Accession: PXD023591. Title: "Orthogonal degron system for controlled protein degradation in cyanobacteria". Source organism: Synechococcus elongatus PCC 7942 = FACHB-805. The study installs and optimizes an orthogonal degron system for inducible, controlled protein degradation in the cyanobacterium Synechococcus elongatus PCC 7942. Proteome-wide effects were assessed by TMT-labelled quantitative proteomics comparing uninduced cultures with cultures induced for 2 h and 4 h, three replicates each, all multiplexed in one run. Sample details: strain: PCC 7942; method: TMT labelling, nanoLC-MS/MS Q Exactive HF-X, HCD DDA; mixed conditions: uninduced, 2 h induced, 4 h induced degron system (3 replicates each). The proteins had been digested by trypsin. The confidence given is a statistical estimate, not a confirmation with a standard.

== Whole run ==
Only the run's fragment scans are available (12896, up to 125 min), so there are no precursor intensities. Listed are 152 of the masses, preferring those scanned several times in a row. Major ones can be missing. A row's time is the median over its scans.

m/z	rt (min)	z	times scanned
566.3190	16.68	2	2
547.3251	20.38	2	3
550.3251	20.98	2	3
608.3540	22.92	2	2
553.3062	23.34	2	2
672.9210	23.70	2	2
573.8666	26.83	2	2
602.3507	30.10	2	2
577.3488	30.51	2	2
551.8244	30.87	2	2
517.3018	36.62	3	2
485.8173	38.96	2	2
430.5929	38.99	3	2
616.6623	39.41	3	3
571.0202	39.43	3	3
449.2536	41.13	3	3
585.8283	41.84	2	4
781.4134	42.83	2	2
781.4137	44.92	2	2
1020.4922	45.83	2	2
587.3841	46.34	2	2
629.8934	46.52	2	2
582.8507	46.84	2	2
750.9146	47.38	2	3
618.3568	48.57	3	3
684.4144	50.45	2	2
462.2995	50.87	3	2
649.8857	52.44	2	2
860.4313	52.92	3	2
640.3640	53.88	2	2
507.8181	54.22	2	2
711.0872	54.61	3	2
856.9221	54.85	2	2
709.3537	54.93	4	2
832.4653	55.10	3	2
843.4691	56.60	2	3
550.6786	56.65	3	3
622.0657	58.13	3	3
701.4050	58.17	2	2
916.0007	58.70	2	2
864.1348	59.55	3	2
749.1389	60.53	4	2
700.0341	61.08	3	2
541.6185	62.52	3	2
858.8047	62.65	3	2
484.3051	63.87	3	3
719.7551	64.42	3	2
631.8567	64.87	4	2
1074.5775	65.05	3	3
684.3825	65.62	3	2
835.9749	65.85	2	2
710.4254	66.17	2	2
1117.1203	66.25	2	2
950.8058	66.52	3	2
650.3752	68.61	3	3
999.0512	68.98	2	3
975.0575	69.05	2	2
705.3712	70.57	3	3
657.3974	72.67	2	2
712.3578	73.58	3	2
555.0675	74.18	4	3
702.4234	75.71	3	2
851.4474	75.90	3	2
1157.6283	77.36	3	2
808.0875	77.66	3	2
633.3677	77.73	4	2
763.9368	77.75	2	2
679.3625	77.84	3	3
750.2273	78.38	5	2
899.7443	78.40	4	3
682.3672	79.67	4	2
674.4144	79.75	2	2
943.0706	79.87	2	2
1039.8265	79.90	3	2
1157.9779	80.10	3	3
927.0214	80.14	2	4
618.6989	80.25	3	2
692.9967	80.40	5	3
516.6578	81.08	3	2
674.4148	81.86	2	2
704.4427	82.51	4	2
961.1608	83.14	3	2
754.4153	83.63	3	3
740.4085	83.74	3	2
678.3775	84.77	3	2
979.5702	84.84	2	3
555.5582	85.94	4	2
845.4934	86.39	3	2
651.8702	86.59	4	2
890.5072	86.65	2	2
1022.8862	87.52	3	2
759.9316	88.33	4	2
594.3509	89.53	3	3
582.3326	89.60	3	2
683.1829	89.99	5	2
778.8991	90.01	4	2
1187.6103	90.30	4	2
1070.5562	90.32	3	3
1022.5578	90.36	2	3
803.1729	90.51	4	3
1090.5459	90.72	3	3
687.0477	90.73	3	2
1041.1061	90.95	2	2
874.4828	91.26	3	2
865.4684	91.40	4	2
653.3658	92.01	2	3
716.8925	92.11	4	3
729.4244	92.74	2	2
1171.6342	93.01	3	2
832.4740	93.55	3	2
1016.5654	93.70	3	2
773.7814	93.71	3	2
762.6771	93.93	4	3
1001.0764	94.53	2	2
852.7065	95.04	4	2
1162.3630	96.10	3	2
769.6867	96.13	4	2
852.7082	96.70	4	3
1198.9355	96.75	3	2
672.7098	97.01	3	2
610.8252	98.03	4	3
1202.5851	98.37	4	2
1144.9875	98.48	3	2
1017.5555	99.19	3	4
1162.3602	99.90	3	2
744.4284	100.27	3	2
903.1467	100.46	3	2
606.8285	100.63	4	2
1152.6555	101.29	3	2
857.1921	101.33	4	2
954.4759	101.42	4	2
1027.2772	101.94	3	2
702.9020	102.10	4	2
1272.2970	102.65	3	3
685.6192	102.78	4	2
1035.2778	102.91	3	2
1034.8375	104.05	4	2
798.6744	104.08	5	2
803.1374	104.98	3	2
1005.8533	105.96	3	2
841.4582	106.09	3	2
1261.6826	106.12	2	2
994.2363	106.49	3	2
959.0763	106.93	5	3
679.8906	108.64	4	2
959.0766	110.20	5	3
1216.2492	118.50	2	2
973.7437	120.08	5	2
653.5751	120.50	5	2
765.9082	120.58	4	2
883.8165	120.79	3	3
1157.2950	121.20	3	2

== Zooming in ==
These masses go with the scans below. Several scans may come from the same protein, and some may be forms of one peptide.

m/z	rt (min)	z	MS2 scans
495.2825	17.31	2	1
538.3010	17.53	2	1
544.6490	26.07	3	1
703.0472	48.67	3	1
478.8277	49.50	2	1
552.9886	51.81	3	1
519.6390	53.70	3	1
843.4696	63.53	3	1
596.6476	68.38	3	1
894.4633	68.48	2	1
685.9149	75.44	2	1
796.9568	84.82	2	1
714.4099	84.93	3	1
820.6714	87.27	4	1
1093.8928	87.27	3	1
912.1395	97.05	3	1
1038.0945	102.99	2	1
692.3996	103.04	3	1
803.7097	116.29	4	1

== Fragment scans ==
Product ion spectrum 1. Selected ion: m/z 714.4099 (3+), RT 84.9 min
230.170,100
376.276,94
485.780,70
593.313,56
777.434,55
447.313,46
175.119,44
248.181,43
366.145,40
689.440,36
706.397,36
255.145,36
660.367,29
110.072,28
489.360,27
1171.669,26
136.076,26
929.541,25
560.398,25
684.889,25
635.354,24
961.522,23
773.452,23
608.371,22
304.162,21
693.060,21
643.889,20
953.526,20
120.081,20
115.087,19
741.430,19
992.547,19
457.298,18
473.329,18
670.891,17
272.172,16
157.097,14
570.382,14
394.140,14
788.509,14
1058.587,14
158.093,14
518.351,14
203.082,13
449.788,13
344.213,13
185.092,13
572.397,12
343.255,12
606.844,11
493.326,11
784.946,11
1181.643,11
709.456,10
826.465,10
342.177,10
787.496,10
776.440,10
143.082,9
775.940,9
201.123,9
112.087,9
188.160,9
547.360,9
Match: [+229.1629]-NLLREDLEGVLSTLSPR - 99%
From: RNA polymerase sigma factor SigA1 (sigA1, P38023)
Annotation:
mz,ion
175.119,y1
272.172,y2
660.367,y6
773.452,y7
929.541,y9
1058.587,y10
1171.669,y11
344.213,b1
457.298,b2
570.382,b3
485.780,b6++
606.844,b8++
635.354,b9++
684.889,b10++
741.430,b11++
784.946,b12++
158.093,y1-NH3
255.145,y2-NH3
342.177,y3-NH3
709.456,b4-NH3
953.526,b6-NH3
775.940,b12-H2O++
776.440,b12-NH3++
826.465,b13-H2O++
112.087,R-NH3 immonium
230.170,cleaved tag

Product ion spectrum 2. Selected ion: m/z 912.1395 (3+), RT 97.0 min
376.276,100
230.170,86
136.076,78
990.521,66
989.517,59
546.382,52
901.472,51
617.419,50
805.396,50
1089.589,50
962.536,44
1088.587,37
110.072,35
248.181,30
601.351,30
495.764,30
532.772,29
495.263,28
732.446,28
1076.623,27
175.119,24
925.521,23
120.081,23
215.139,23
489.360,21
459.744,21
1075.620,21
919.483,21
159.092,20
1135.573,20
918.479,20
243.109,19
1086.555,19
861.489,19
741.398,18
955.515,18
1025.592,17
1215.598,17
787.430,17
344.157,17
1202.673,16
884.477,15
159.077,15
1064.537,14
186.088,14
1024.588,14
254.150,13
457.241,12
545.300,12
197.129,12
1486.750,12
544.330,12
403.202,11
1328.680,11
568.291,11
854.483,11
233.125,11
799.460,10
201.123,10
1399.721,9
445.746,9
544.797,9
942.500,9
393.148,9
Match: [+229.1629]-SNLGWNYALSALEMASLMHQIR - 99%
From: 6,7-dimethyl-8-ribityllumazine synthase (ribH, Q31KZ5)
Annotation:
mz,ion
175.119,y1
884.477,y7
955.515,y8
1086.555,y9
1215.598,y10
1328.680,y11
1399.721,y12
1486.750,y13
544.330,b3
601.351,b4
787.430,b5
901.472,b6
1064.537,b7
1135.573,b8
403.202,internal MASL
110.072,H immonium
136.076,Y immonium
159.092,W immonium
230.170,cleaved tag
Likely co-fragmented peptide: [+229.1629]-AM[+15.9949]LEDIAVLTGGQLITEDAGLK[+229.1629], charge 3, m/z 911.51; its peaks: y1 376.276, y2 489.360, y3 546.382, y4 617.419, y5 732.446, b5 805.396, y6 861.489, b6 918.479, y7 962.536, b7 989.517, y8 1075.620, b8 1088.587

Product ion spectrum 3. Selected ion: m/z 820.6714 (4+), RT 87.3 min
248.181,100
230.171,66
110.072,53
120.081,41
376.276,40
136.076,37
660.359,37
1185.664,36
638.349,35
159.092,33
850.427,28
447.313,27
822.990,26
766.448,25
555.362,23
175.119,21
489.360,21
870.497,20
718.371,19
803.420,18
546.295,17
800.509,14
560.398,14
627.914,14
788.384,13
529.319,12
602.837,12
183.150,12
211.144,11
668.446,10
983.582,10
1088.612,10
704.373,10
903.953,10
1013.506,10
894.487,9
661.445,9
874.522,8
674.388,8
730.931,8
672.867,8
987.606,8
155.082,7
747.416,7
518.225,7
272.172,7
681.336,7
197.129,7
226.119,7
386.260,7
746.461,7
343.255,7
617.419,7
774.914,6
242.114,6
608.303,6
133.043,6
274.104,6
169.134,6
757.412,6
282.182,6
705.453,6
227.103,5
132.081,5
Match: [+229.1629]-HGVDPDPQGTQVDYAWVPGSFEIPLVAR - 90%
From: 6,7-dimethyl-8-ribityllumazine synthase (ribH, Q31KZ5)
Annotation:
mz,ion
175.119,y1
555.362,y5
668.446,y6
1088.612,y10
1185.664,y11
638.349,b4
850.427,b6
681.336,b11++
788.384,b13++
608.303,b10-H2O++
242.114,internal PGS
518.225,internal PGSFE
110.072,H immonium
120.081,F immonium
136.076,Y immonium
159.092,W immonium
230.171,cleaved tag

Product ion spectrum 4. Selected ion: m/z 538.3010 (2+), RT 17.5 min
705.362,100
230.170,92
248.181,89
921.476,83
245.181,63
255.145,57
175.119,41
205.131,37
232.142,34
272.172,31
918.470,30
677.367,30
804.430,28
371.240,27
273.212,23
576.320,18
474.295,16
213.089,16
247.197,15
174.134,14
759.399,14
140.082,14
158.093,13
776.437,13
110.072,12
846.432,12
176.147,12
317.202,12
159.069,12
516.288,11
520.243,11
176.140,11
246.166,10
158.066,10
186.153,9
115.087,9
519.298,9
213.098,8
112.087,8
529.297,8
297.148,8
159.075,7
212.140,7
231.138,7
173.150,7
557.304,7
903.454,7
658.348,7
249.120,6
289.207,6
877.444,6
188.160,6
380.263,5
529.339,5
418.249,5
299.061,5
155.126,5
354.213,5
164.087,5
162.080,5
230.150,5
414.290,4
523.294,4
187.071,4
Match: [+229.1629]-STTGEVPR - 99%
From: 6,7-dimethyl-8-ribityllumazine synthase (ribH, Q31KZ5)
Annotation:
mz,ion
175.119,y1
272.172,y2
371.240,y3
557.304,y5
658.348,y6
759.399,y7
317.202,b1
418.249,b2
519.298,b3
576.320,b4
705.362,b5
804.430,b6
158.093,y1-NH3
255.145,y2-NH3
354.213,y3-NH3
289.207,a1
677.367,a5
776.437,a6
529.297,precursor-H2O++
112.087,R-NH3 immonium
230.170,cleaved tag

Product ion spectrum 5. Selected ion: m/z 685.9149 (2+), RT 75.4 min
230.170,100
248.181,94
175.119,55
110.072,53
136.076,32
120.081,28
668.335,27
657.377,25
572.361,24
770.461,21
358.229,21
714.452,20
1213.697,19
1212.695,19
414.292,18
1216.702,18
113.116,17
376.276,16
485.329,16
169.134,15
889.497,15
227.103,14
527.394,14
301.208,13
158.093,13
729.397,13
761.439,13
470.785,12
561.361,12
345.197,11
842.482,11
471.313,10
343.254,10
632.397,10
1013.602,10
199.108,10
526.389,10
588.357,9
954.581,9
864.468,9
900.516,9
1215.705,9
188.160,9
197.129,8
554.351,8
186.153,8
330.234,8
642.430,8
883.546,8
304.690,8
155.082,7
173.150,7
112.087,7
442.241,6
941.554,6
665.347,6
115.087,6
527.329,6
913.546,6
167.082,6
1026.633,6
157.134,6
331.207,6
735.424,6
Match: [+229.1629]-QIADLLALER - 99%
From: RNA polymerase sigma factor SigA1 (sigA1, P38023)
Annotation:
mz,ion
175.119,y1
714.452,y6
900.516,y8
1013.602,y9
358.229,b1
471.313,b2
657.377,b4
770.461,b5
883.546,b6
954.581,b7
158.093,y1-NH3
330.234,a1
112.087,R-NH3 immonium
230.170,cleaved tag

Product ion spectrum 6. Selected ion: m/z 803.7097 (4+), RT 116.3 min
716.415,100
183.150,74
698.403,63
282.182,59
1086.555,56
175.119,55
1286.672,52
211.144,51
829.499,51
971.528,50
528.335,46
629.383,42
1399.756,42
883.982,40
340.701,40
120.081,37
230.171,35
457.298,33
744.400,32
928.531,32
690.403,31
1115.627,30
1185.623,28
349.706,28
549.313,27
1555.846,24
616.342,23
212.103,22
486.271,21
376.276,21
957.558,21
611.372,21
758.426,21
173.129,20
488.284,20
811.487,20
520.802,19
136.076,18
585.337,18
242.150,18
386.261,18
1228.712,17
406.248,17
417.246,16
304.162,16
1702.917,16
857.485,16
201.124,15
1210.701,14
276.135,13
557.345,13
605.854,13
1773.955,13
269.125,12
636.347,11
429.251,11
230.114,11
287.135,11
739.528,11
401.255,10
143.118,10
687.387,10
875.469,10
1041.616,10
Match: [+229.1629]-GVAATSLQTGIPIAFGVLTVDNLQQALER - 90%
From: 6,7-dimethyl-8-ribityllumazine synthase (ribH, Q31KZ5)
Annotation:
mz,ion
175.119,y1
304.162,y2
417.246,y3
488.284,y4
616.342,y5
744.400,y6
857.485,y7
429.251,y7++
971.528,y8
486.271,y8++
1086.555,y9
1185.623,y10
1286.672,y11
1399.756,y12
1555.846,y14
1702.917,y15
1773.955,y16
386.261,b2
457.298,b3
528.335,b4
629.383,b5
716.415,b6
829.499,b7
957.558,b8
1115.627,b10
1228.712,b11
287.135,y2-NH3
611.372,b5-H2O
698.403,b6-H2O
811.487,b7-H2O
1210.701,b11-H2O
173.129,internal SL-CO
183.150,internal IP-CO
201.124,internal SL
211.144,internal IP
212.103,internal QT-H2O
230.114,internal QT
242.150,internal LQ
276.135,internal AFG
282.182,internal PIA
585.337,internal PIAFGV
120.081,F immonium
230.171,cleaved tag
Likely co-fragmented peptide: [+229.1629]-SLEQALGILGLQLPSAQSLVPPVNLEPLRDYGQLR, charge 5, m/z 803.66; its peaks: y5 636.347, b4 687.387, b5 758.426, b7 928.531, b8 1041.616

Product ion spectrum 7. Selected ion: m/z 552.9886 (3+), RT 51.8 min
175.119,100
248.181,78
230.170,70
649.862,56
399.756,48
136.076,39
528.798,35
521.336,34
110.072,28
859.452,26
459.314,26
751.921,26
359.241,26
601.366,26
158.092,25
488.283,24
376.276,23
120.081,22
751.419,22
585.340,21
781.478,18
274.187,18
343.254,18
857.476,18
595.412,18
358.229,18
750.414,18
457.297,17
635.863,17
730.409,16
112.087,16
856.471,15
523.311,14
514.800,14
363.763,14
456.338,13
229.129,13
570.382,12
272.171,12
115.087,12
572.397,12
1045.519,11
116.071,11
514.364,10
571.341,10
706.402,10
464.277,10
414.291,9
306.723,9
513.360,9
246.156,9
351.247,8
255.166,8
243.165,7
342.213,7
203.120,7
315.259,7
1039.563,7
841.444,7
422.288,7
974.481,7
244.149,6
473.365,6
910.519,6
Match: [+229.1629]-LLRADEEIELAR - 99%
From: RNA polymerase sigma factor SigA1 (sigA1, P38023)
Annotation:
mz,ion
175.119,y1
246.156,y2
359.241,y3
488.283,y4
601.366,y5
730.409,y6
859.452,y7
974.481,y8
1045.519,y9
343.254,b1
456.338,b2
306.723,b3++
399.756,b5++
464.277,b6++
528.798,b7++
585.340,b8++
649.862,b9++
706.402,b10++
158.092,y1-NH3
229.129,y2-NH3
342.213,y3-NH3
841.444,y7-H2O
595.412,b3-NH3
781.478,b5-NH3
910.519,b6-NH3
1039.563,b7-NH3
315.259,a1
112.087,R-NH3 immonium
230.170,cleaved tag

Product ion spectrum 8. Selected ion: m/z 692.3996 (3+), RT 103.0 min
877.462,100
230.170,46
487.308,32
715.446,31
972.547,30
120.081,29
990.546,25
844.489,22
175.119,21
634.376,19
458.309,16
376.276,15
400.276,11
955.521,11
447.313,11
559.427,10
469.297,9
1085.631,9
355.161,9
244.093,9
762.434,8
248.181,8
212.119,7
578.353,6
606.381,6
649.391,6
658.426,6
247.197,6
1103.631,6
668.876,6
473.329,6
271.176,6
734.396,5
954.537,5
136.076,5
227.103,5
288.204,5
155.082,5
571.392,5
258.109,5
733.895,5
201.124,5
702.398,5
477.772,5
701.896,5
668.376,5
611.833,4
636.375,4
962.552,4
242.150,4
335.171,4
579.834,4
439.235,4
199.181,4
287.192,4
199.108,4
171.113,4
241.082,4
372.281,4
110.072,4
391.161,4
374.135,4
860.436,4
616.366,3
Match: [+229.1629]-GLSFQDLIQEGSLGLIR - 99%
From: RNA polymerase sigma factor SigA1 (sigA1, P38023)
Annotation:
mz,ion
175.119,y1
288.204,y2
458.309,y4
571.392,y5
658.426,y6
715.446,y7
844.489,y8
972.547,y9
1085.631,y10
287.192,b1
400.276,b2
487.308,b3
634.376,b4
762.434,b5
877.462,b6
990.546,b7
1103.631,b8
271.176,y2-NH3
954.537,y9-H2O
955.521,y9-NH3
477.772,y9-H2O++
469.297,b3-H2O
616.366,b4-H2O
860.436,b6-NH3
372.281,a2
606.381,a4
962.552,a7
171.113,internal LG
201.124,internal LS
242.150,internal IQ
244.093,internal QD
258.109,internal QE
391.161,internal FQD
120.081,F immonium
230.170,cleaved tag

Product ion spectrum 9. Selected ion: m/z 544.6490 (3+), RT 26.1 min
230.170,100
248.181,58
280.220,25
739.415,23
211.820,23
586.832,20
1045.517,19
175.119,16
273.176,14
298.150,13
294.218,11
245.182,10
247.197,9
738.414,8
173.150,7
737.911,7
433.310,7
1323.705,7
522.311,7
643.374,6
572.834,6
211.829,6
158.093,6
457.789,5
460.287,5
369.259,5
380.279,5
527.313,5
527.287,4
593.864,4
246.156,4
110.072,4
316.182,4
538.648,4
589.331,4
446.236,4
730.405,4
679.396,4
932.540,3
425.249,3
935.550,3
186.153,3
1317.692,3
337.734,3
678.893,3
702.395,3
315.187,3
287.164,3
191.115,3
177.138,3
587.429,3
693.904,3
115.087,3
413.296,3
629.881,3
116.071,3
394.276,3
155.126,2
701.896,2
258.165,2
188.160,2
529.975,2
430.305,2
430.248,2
Match: [+229.1629]-K[+229.1629]PTEEEIATR - 99%
From: RNA polymerase sigma factor SigA1 (sigA1, P38023)
Annotation:
mz,ion
175.119,y1
460.287,y4
589.331,y5
1045.517,y9
587.429,b1
294.218,b1++
457.789,b4++
522.311,b5++
586.832,b6++
643.374,b7++
678.893,b8++
158.093,y1-NH3
538.648,precursor-H2O+++
230.170,cleaved tag
679.396,b8++ iso1

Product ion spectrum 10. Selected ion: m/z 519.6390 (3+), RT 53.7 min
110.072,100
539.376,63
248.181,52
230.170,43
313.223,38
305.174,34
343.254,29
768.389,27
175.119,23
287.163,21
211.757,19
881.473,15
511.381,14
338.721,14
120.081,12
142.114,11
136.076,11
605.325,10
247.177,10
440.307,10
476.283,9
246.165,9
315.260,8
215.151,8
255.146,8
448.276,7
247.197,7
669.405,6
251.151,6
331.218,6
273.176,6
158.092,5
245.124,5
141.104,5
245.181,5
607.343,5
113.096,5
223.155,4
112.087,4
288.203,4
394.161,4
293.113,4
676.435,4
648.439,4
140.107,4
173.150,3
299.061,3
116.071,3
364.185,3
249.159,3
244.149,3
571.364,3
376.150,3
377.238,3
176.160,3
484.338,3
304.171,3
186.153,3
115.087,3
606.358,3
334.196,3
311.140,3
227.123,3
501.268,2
Match: [+229.1629]-LPVHLYETISR - 99%
From: RNA polymerase sigma factor SigA1 (sigA1, P38023)
Annotation:
mz,ion
175.119,y1
476.283,y4
605.325,y5
768.389,y6
881.473,y7
343.254,b1
440.307,b2
539.376,b3
676.435,b4
338.721,b4++
158.092,y1-NH3
245.124,y2-NH3
315.260,a1
511.381,a3
648.439,a4
223.155,internal HL-CO
251.151,internal HL
293.113,internal YE
376.150,internal YET-H2O
394.161,internal YET
110.072,H immonium
112.087,R-NH3 immonium
136.076,Y immonium
230.170,cleaved tag

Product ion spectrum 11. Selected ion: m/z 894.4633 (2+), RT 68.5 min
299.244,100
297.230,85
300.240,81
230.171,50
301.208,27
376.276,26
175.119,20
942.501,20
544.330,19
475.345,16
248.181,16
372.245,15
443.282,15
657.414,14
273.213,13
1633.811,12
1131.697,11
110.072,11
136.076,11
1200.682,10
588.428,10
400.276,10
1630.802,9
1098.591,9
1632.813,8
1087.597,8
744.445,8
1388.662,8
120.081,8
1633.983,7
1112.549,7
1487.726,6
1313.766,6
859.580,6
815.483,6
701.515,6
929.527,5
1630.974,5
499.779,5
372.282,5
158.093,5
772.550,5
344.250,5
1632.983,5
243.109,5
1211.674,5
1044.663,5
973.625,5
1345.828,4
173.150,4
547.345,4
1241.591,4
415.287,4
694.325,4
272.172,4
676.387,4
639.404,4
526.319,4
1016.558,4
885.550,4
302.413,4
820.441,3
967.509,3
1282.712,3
Match: [+229.1629]-AVFEGSFVNASQFR - 99%
From: 6,7-dimethyl-8-ribityllumazine synthase (ribH, Q31KZ5)
Annotation:
mz,ion
175.119,y1
1112.549,y10
1241.591,y11
1388.662,y12
1487.726,y13
301.208,b1
400.276,b2
547.345,b3
676.387,b4
820.441,b6
967.509,b7
158.093,y1-NH3
273.213,a1
372.282,a2
120.081,F immonium
230.171,cleaved tag
Likely co-fragmented peptide: [+229.1629]-AAATISANSALIVK[+229.1629], charge 2, m/z 894.55; its peaks: b2 372.245, y1 376.276, b3 443.282, y2 475.345, b4 544.330, y3 588.428, b5 657.414, y4 701.515, b6 744.445, y5 772.550, b7 815.483, y6 859.580, b8 929.527, y7 973.625, b9 1016.558, y8 1044.663, b10 1087.597, y9 1131.697, b11 1200.682, b12 1313.766, y11 1345.828

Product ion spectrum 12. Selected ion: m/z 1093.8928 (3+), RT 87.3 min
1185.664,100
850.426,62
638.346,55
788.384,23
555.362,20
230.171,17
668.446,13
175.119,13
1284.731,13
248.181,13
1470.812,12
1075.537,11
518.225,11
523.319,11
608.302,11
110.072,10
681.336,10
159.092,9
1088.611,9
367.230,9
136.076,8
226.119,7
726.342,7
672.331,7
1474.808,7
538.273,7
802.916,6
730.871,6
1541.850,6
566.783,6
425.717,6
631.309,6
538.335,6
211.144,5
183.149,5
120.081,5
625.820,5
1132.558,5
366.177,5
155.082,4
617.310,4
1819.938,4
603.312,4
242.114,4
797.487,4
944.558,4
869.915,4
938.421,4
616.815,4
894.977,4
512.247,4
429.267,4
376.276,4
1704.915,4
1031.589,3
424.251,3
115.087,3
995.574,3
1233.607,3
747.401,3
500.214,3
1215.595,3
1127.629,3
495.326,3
The same neutral mass as scan 3, at another charge and at about the same time. Shared peaks include scan 3's b6, b11++, b13++, y1, y5, y6, y10 and y11.
Match: [+229.1629]-HGVDPDPQGTQVDYAWVPGSFEIPLVAR - 99%
From: 6,7-dimethyl-8-ribityllumazine synthase (ribH, Q31KZ5)
Annotation:
mz,ion
175.119,y1
555.362,y5
668.446,y6
797.487,y7
944.558,y8
1031.589,y9
1088.611,y10
1185.664,y11
1284.731,y12
1470.812,y13
1541.850,y14
1704.915,y15
1819.938,y16
367.230,b1
424.251,b2
523.319,b3
638.346,b4
850.426,b6
425.717,b6++
1075.537,b8
538.273,b8++
1132.558,b9
566.783,b9++
1233.607,b10
617.310,b10++
681.336,b11++
730.871,b12++
788.384,b13++
869.915,b14++
538.335,y5-NH3
1215.595,b10-H2O
608.302,b10-H2O++
672.331,b11-H2O++
495.326,a3
155.082,internal PG
183.149,internal IP-CO
211.144,internal IP
226.119,internal PQ
242.114,internal PGS
512.247,internal PQGTQ
518.225,internal PGSFE
631.309,internal PGSFEI
110.072,H immonium
120.081,F immonium
136.076,Y immonium
159.092,W immonium
230.171,cleaved tag

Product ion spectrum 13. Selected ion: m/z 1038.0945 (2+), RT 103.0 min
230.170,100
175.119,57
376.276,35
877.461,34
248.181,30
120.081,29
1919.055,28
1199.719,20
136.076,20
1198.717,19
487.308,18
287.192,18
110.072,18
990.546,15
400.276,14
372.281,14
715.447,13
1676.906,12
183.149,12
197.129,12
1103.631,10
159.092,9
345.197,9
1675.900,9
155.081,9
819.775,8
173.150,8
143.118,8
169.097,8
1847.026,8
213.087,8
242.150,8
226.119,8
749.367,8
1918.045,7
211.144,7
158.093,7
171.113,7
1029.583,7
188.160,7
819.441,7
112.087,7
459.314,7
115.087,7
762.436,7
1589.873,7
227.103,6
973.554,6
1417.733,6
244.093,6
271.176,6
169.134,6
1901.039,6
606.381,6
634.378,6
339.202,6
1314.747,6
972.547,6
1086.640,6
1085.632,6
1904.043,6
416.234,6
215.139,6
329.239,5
The same neutral mass as scan 8, at another charge and at about the same time. Recurring here: scan 8's b5, b6, b7, b8, y1, y7, y9 and y10.
Match: [+229.1629]-GLSFQDLIQEGSLGLIR - 99%
From: RNA polymerase sigma factor SigA1 (sigA1, P38023)
Annotation:
mz,ion
175.119,y1
715.447,y7
972.547,y9
1085.632,y10
1198.717,y11
1675.900,y15
287.192,b1
400.276,b2
487.308,b3
634.378,b4
762.436,b5
877.461,b6
990.546,b7
1103.631,b8
158.093,y1-NH3
271.176,y2-NH3
372.281,a2
459.314,a3
606.381,a4
1029.583,precursor-NH3++
112.087,R-NH3 immonium
120.081,F immonium
230.170,cleaved tag
973.554,y9 iso1
1086.640,y10 iso1
1199.719,y11 iso1
1676.906,y15 iso1

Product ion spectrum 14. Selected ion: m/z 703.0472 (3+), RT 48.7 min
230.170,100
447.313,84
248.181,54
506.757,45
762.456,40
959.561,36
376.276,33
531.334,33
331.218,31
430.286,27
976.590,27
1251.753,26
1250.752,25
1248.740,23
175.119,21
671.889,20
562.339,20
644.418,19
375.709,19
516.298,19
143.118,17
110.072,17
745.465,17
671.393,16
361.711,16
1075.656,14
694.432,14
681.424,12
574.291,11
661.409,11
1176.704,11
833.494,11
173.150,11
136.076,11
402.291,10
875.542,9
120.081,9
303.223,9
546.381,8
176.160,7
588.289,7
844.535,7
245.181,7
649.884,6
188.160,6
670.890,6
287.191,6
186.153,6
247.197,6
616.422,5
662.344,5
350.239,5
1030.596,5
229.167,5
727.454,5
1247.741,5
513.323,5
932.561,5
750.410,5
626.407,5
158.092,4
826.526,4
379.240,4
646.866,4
Match: [+229.1629]-GQTPHFDYVASEVAK[+229.1629] - 99%
From: 6,7-dimethyl-8-ribityllumazine synthase (ribH, Q31KZ5)
Annotation:
mz,ion
376.276,y1
447.313,y2
546.381,y3
762.456,y5
833.494,y6
932.561,y7
287.191,b1
516.298,b3
750.410,b5
375.709,b5++
506.757,b7++
588.289,b8++
430.286,y2-NH3
110.072,H immonium
120.081,F immonium
136.076,Y immonium
230.170,cleaved tag
Likely co-fragmented peptide: [+229.1629]-TVTITVDAK[+229.1629], charge 2, m/z 703.44; its peaks: b3 531.334, y3 562.339, b4 644.418, y4 661.409, b5 745.465, b6 844.535, y6 875.542, b7 959.561, y7 976.590, b8 1030.596, y8 1075.656

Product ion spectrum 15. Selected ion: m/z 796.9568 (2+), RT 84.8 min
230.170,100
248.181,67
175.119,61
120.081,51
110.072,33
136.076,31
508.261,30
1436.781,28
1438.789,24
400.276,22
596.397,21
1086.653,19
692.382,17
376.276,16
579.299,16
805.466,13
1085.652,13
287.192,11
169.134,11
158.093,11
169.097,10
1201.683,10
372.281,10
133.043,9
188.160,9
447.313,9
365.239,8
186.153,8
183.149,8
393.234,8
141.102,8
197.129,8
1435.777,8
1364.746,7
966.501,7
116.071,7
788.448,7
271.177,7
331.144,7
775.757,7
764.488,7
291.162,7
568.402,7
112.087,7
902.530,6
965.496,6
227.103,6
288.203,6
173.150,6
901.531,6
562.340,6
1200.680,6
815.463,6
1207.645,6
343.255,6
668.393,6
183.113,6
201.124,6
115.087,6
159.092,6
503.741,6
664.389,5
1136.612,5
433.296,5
Match: [+229.1629]-YDAIIC[+57.0215]LGAVIR - 99%
From: 6,7-dimethyl-8-ribityllumazine synthase (ribH, Q31KZ5)
Annotation:
mz,ion
175.119,y1
288.203,y2
788.448,y7
901.531,y8
1085.652,y10
1200.680,y11
393.234,b1
508.261,b2
579.299,b3
692.382,b4
805.466,b5
965.496,b6
158.093,y1-NH3
271.177,y2-NH3
365.239,a1
664.389,a4
331.144,internal C[+57.0215]LG
112.087,R-NH3 immonium
133.043,C(cam) immonium
136.076,Y immonium
230.170,cleaved tag
902.530,y8 iso1
966.501,b6 iso1

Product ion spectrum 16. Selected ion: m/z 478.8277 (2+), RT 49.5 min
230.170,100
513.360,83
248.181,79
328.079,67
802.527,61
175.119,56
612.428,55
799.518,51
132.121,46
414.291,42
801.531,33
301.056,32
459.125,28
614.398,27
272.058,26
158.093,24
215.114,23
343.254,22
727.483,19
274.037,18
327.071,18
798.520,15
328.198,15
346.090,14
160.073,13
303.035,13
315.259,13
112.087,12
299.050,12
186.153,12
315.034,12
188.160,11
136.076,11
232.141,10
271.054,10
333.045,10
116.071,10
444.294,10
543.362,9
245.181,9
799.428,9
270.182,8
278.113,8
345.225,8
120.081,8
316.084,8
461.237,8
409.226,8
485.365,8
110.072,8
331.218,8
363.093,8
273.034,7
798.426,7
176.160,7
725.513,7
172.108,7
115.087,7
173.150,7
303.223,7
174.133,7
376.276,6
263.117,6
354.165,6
Match: [+229.1629]-LAVVIGR - 99%
From: 6,7-dimethyl-8-ribityllumazine synthase (ribH, Q31KZ5)
Annotation:
mz,ion
175.119,y1
232.141,y2
345.225,y3
444.294,y4
543.362,y5
614.398,y6
343.254,b1
414.291,b2
513.360,b3
612.428,b4
725.513,b5
158.093,y1-NH3
215.114,y2-NH3
328.198,y3-NH3
315.259,a1
485.365,a3
270.182,internal AVV
112.087,R-NH3 immonium
230.170,cleaved tag

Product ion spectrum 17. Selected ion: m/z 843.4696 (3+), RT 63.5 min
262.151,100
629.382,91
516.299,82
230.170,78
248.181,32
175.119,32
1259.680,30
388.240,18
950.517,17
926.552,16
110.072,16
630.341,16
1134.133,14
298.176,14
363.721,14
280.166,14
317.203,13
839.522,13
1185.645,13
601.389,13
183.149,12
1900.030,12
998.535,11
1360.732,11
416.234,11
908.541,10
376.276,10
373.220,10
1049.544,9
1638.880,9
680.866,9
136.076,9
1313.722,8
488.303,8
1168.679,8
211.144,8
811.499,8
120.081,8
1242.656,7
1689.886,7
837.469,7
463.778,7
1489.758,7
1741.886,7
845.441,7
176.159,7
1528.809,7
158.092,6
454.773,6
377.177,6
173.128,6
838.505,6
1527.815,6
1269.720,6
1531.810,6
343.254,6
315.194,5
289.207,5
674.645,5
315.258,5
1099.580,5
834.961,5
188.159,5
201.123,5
Match: [+229.1629]-SAQLPISLETPIGK[+229.1629]EEDSR - 99%
From: RNA polymerase sigma factor SigA1 (sigA1, P38023)
Annotation:
mz,ion
175.119,y1
262.151,y2
377.177,y3
1049.544,y7
1259.680,y9
630.341,y9++
1360.732,y10
680.866,y10++
1489.758,y11
1689.886,y13
845.441,y13++
1900.030,y15
950.517,y15++
317.203,b1
388.240,b2
516.299,b3
629.382,b4
839.522,b6
926.552,b7
1168.679,b9
1269.720,b10
1134.133,b17++
158.092,y1-NH3
1242.656,y9-NH3
998.535,y16-NH3++
908.541,b7-H2O
289.207,a1
488.303,a3
601.389,a4
837.469,precursor-H2O+++
173.128,internal IS-CO
183.149,internal LP-CO
201.123,internal IS
211.144,internal LP
280.166,internal PIS-H2O
298.176,internal PIS
230.170,cleaved tag

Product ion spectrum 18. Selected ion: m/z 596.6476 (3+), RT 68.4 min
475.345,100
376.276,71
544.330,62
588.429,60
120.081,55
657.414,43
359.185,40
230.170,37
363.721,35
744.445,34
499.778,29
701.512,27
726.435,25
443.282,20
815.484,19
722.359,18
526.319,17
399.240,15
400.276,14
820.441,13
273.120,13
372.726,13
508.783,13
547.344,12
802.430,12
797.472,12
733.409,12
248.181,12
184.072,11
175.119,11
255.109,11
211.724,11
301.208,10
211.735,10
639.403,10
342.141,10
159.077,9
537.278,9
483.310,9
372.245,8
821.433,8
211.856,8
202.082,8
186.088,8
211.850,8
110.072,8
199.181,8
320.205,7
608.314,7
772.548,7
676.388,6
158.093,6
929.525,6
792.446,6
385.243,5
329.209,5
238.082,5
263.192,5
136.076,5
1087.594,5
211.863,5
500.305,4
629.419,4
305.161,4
The same neutral mass as scan 11, in a different charge state and at about the same time. Shared peaks include scan 11's b1, b2, b3, b4, b6 and y1.
Match: [+229.1629]-AVFEGSFVNASQFR - 99%
From: 6,7-dimethyl-8-ribityllumazine synthase (ribH, Q31KZ5)
Annotation:
mz,ion
175.119,y1
537.278,y4
608.314,y5
722.359,y6
821.433,y7
301.208,b1
400.276,b2
547.344,b3
676.388,b4
733.409,b5
820.441,b6
158.093,y1-NH3
305.161,y2-NH3
802.430,b6-H2O
792.446,a6
120.081,F immonium
230.170,cleaved tag
Likely co-fragmented peptide: [+229.1629]-AAATISANSALIVK[+229.1629], charge 3, m/z 596.70; its peaks: b2 372.245, y1 376.276, b3 443.282, y2 475.345, b4 544.330, y3 588.429, b5 657.414, y4 701.512, b6 744.445, y5 772.548, b7 815.484, b8 929.525, b10 1087.594

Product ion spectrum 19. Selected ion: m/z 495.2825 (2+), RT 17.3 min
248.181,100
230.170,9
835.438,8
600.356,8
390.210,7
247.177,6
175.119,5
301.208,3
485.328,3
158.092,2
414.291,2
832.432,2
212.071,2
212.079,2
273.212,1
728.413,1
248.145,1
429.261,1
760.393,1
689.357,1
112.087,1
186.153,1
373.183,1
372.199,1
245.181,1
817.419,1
Match: [+229.1629]-AIADQSR - 99%
From: RNA polymerase sigma factor SigA1 (sigA1, P38023)
Annotation:
mz,ion
175.119,y1
390.210,y3
689.357,y6
301.208,b1
414.291,b2
485.328,b3
600.356,b4
728.413,b5
158.092,y1-NH3
372.199,y3-H2O
373.183,y3-NH3
273.212,a1
112.087,R-NH3 immonium
230.170,cleaved tag

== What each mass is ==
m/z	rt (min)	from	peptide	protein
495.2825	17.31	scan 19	[+229.1629]-AIADQSR	sigA1
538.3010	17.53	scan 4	[+229.1629]-STTGEVPR	ribH
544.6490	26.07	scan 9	[+229.1629]-K[+229.1629]PTEEEIATR	sigA1
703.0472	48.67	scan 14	[+229.1629]-GQTPHFDYVASEVAK[+229.1629]	ribH
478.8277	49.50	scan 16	[+229.1629]-LAVVIGR	ribH
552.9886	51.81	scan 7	[+229.1629]-LLRADEEIELAR	sigA1
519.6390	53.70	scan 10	[+229.1629]-LPVHLYETISR	sigA1
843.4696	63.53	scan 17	[+229.1629]-SAQLPISLETPIGK[+229.1629]EEDSR	sigA1
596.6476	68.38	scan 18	[+229.1629]-AVFEGSFVNASQFR	ribH
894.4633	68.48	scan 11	[+229.1629]-AVFEGSFVNASQFR	ribH
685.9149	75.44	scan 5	[+229.1629]-QIADLLALER	sigA1
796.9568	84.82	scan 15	[+229.1629]-YDAIIC[+57.0215]LGAVIR	ribH
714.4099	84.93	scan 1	[+229.1629]-NLLREDLEGVLSTLSPR	sigA1
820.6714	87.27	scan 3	[+229.1629]-HGVDPDPQGTQVDYAWVPGSFEIPLVAR	ribH
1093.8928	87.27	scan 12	[+229.1629]-HGVDPDPQGTQVDYAWVPGSFEIPLVAR	ribH
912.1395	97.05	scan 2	[+229.1629]-SNLGWNYALSALEMASLMHQIR	ribH
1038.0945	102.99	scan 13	[+229.1629]-GLSFQDLIQEGSLGLIR	sigA1
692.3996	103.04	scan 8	[+229.1629]-GLSFQDLIQEGSLGLIR	sigA1
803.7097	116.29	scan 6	[+229.1629]-GVAATSLQTGIPIAFGVLTVDNLQQALER	ribH

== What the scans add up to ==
- Scans 1, 5, 7, 8, 9, 10, 13, 17 and 19: 8 peptides of RNA polymerase sigma factor SigA1 (sigA1, P38023). These scans cover residues 103-124, 186-202, 230-236, 240-250, 265-274, 288-306 and 325-341 of its 399 residues.
- Scans 2, 3, 4, 6, 11, 12, 14, 15, 16 and 18: 8 peptides of 6,7-dimethyl-8-ribityllumazine synthase (ribH, Q31KZ5). These scans cover residues 2-22, 42-69, 77-132 and 137-166 of its 181 residues.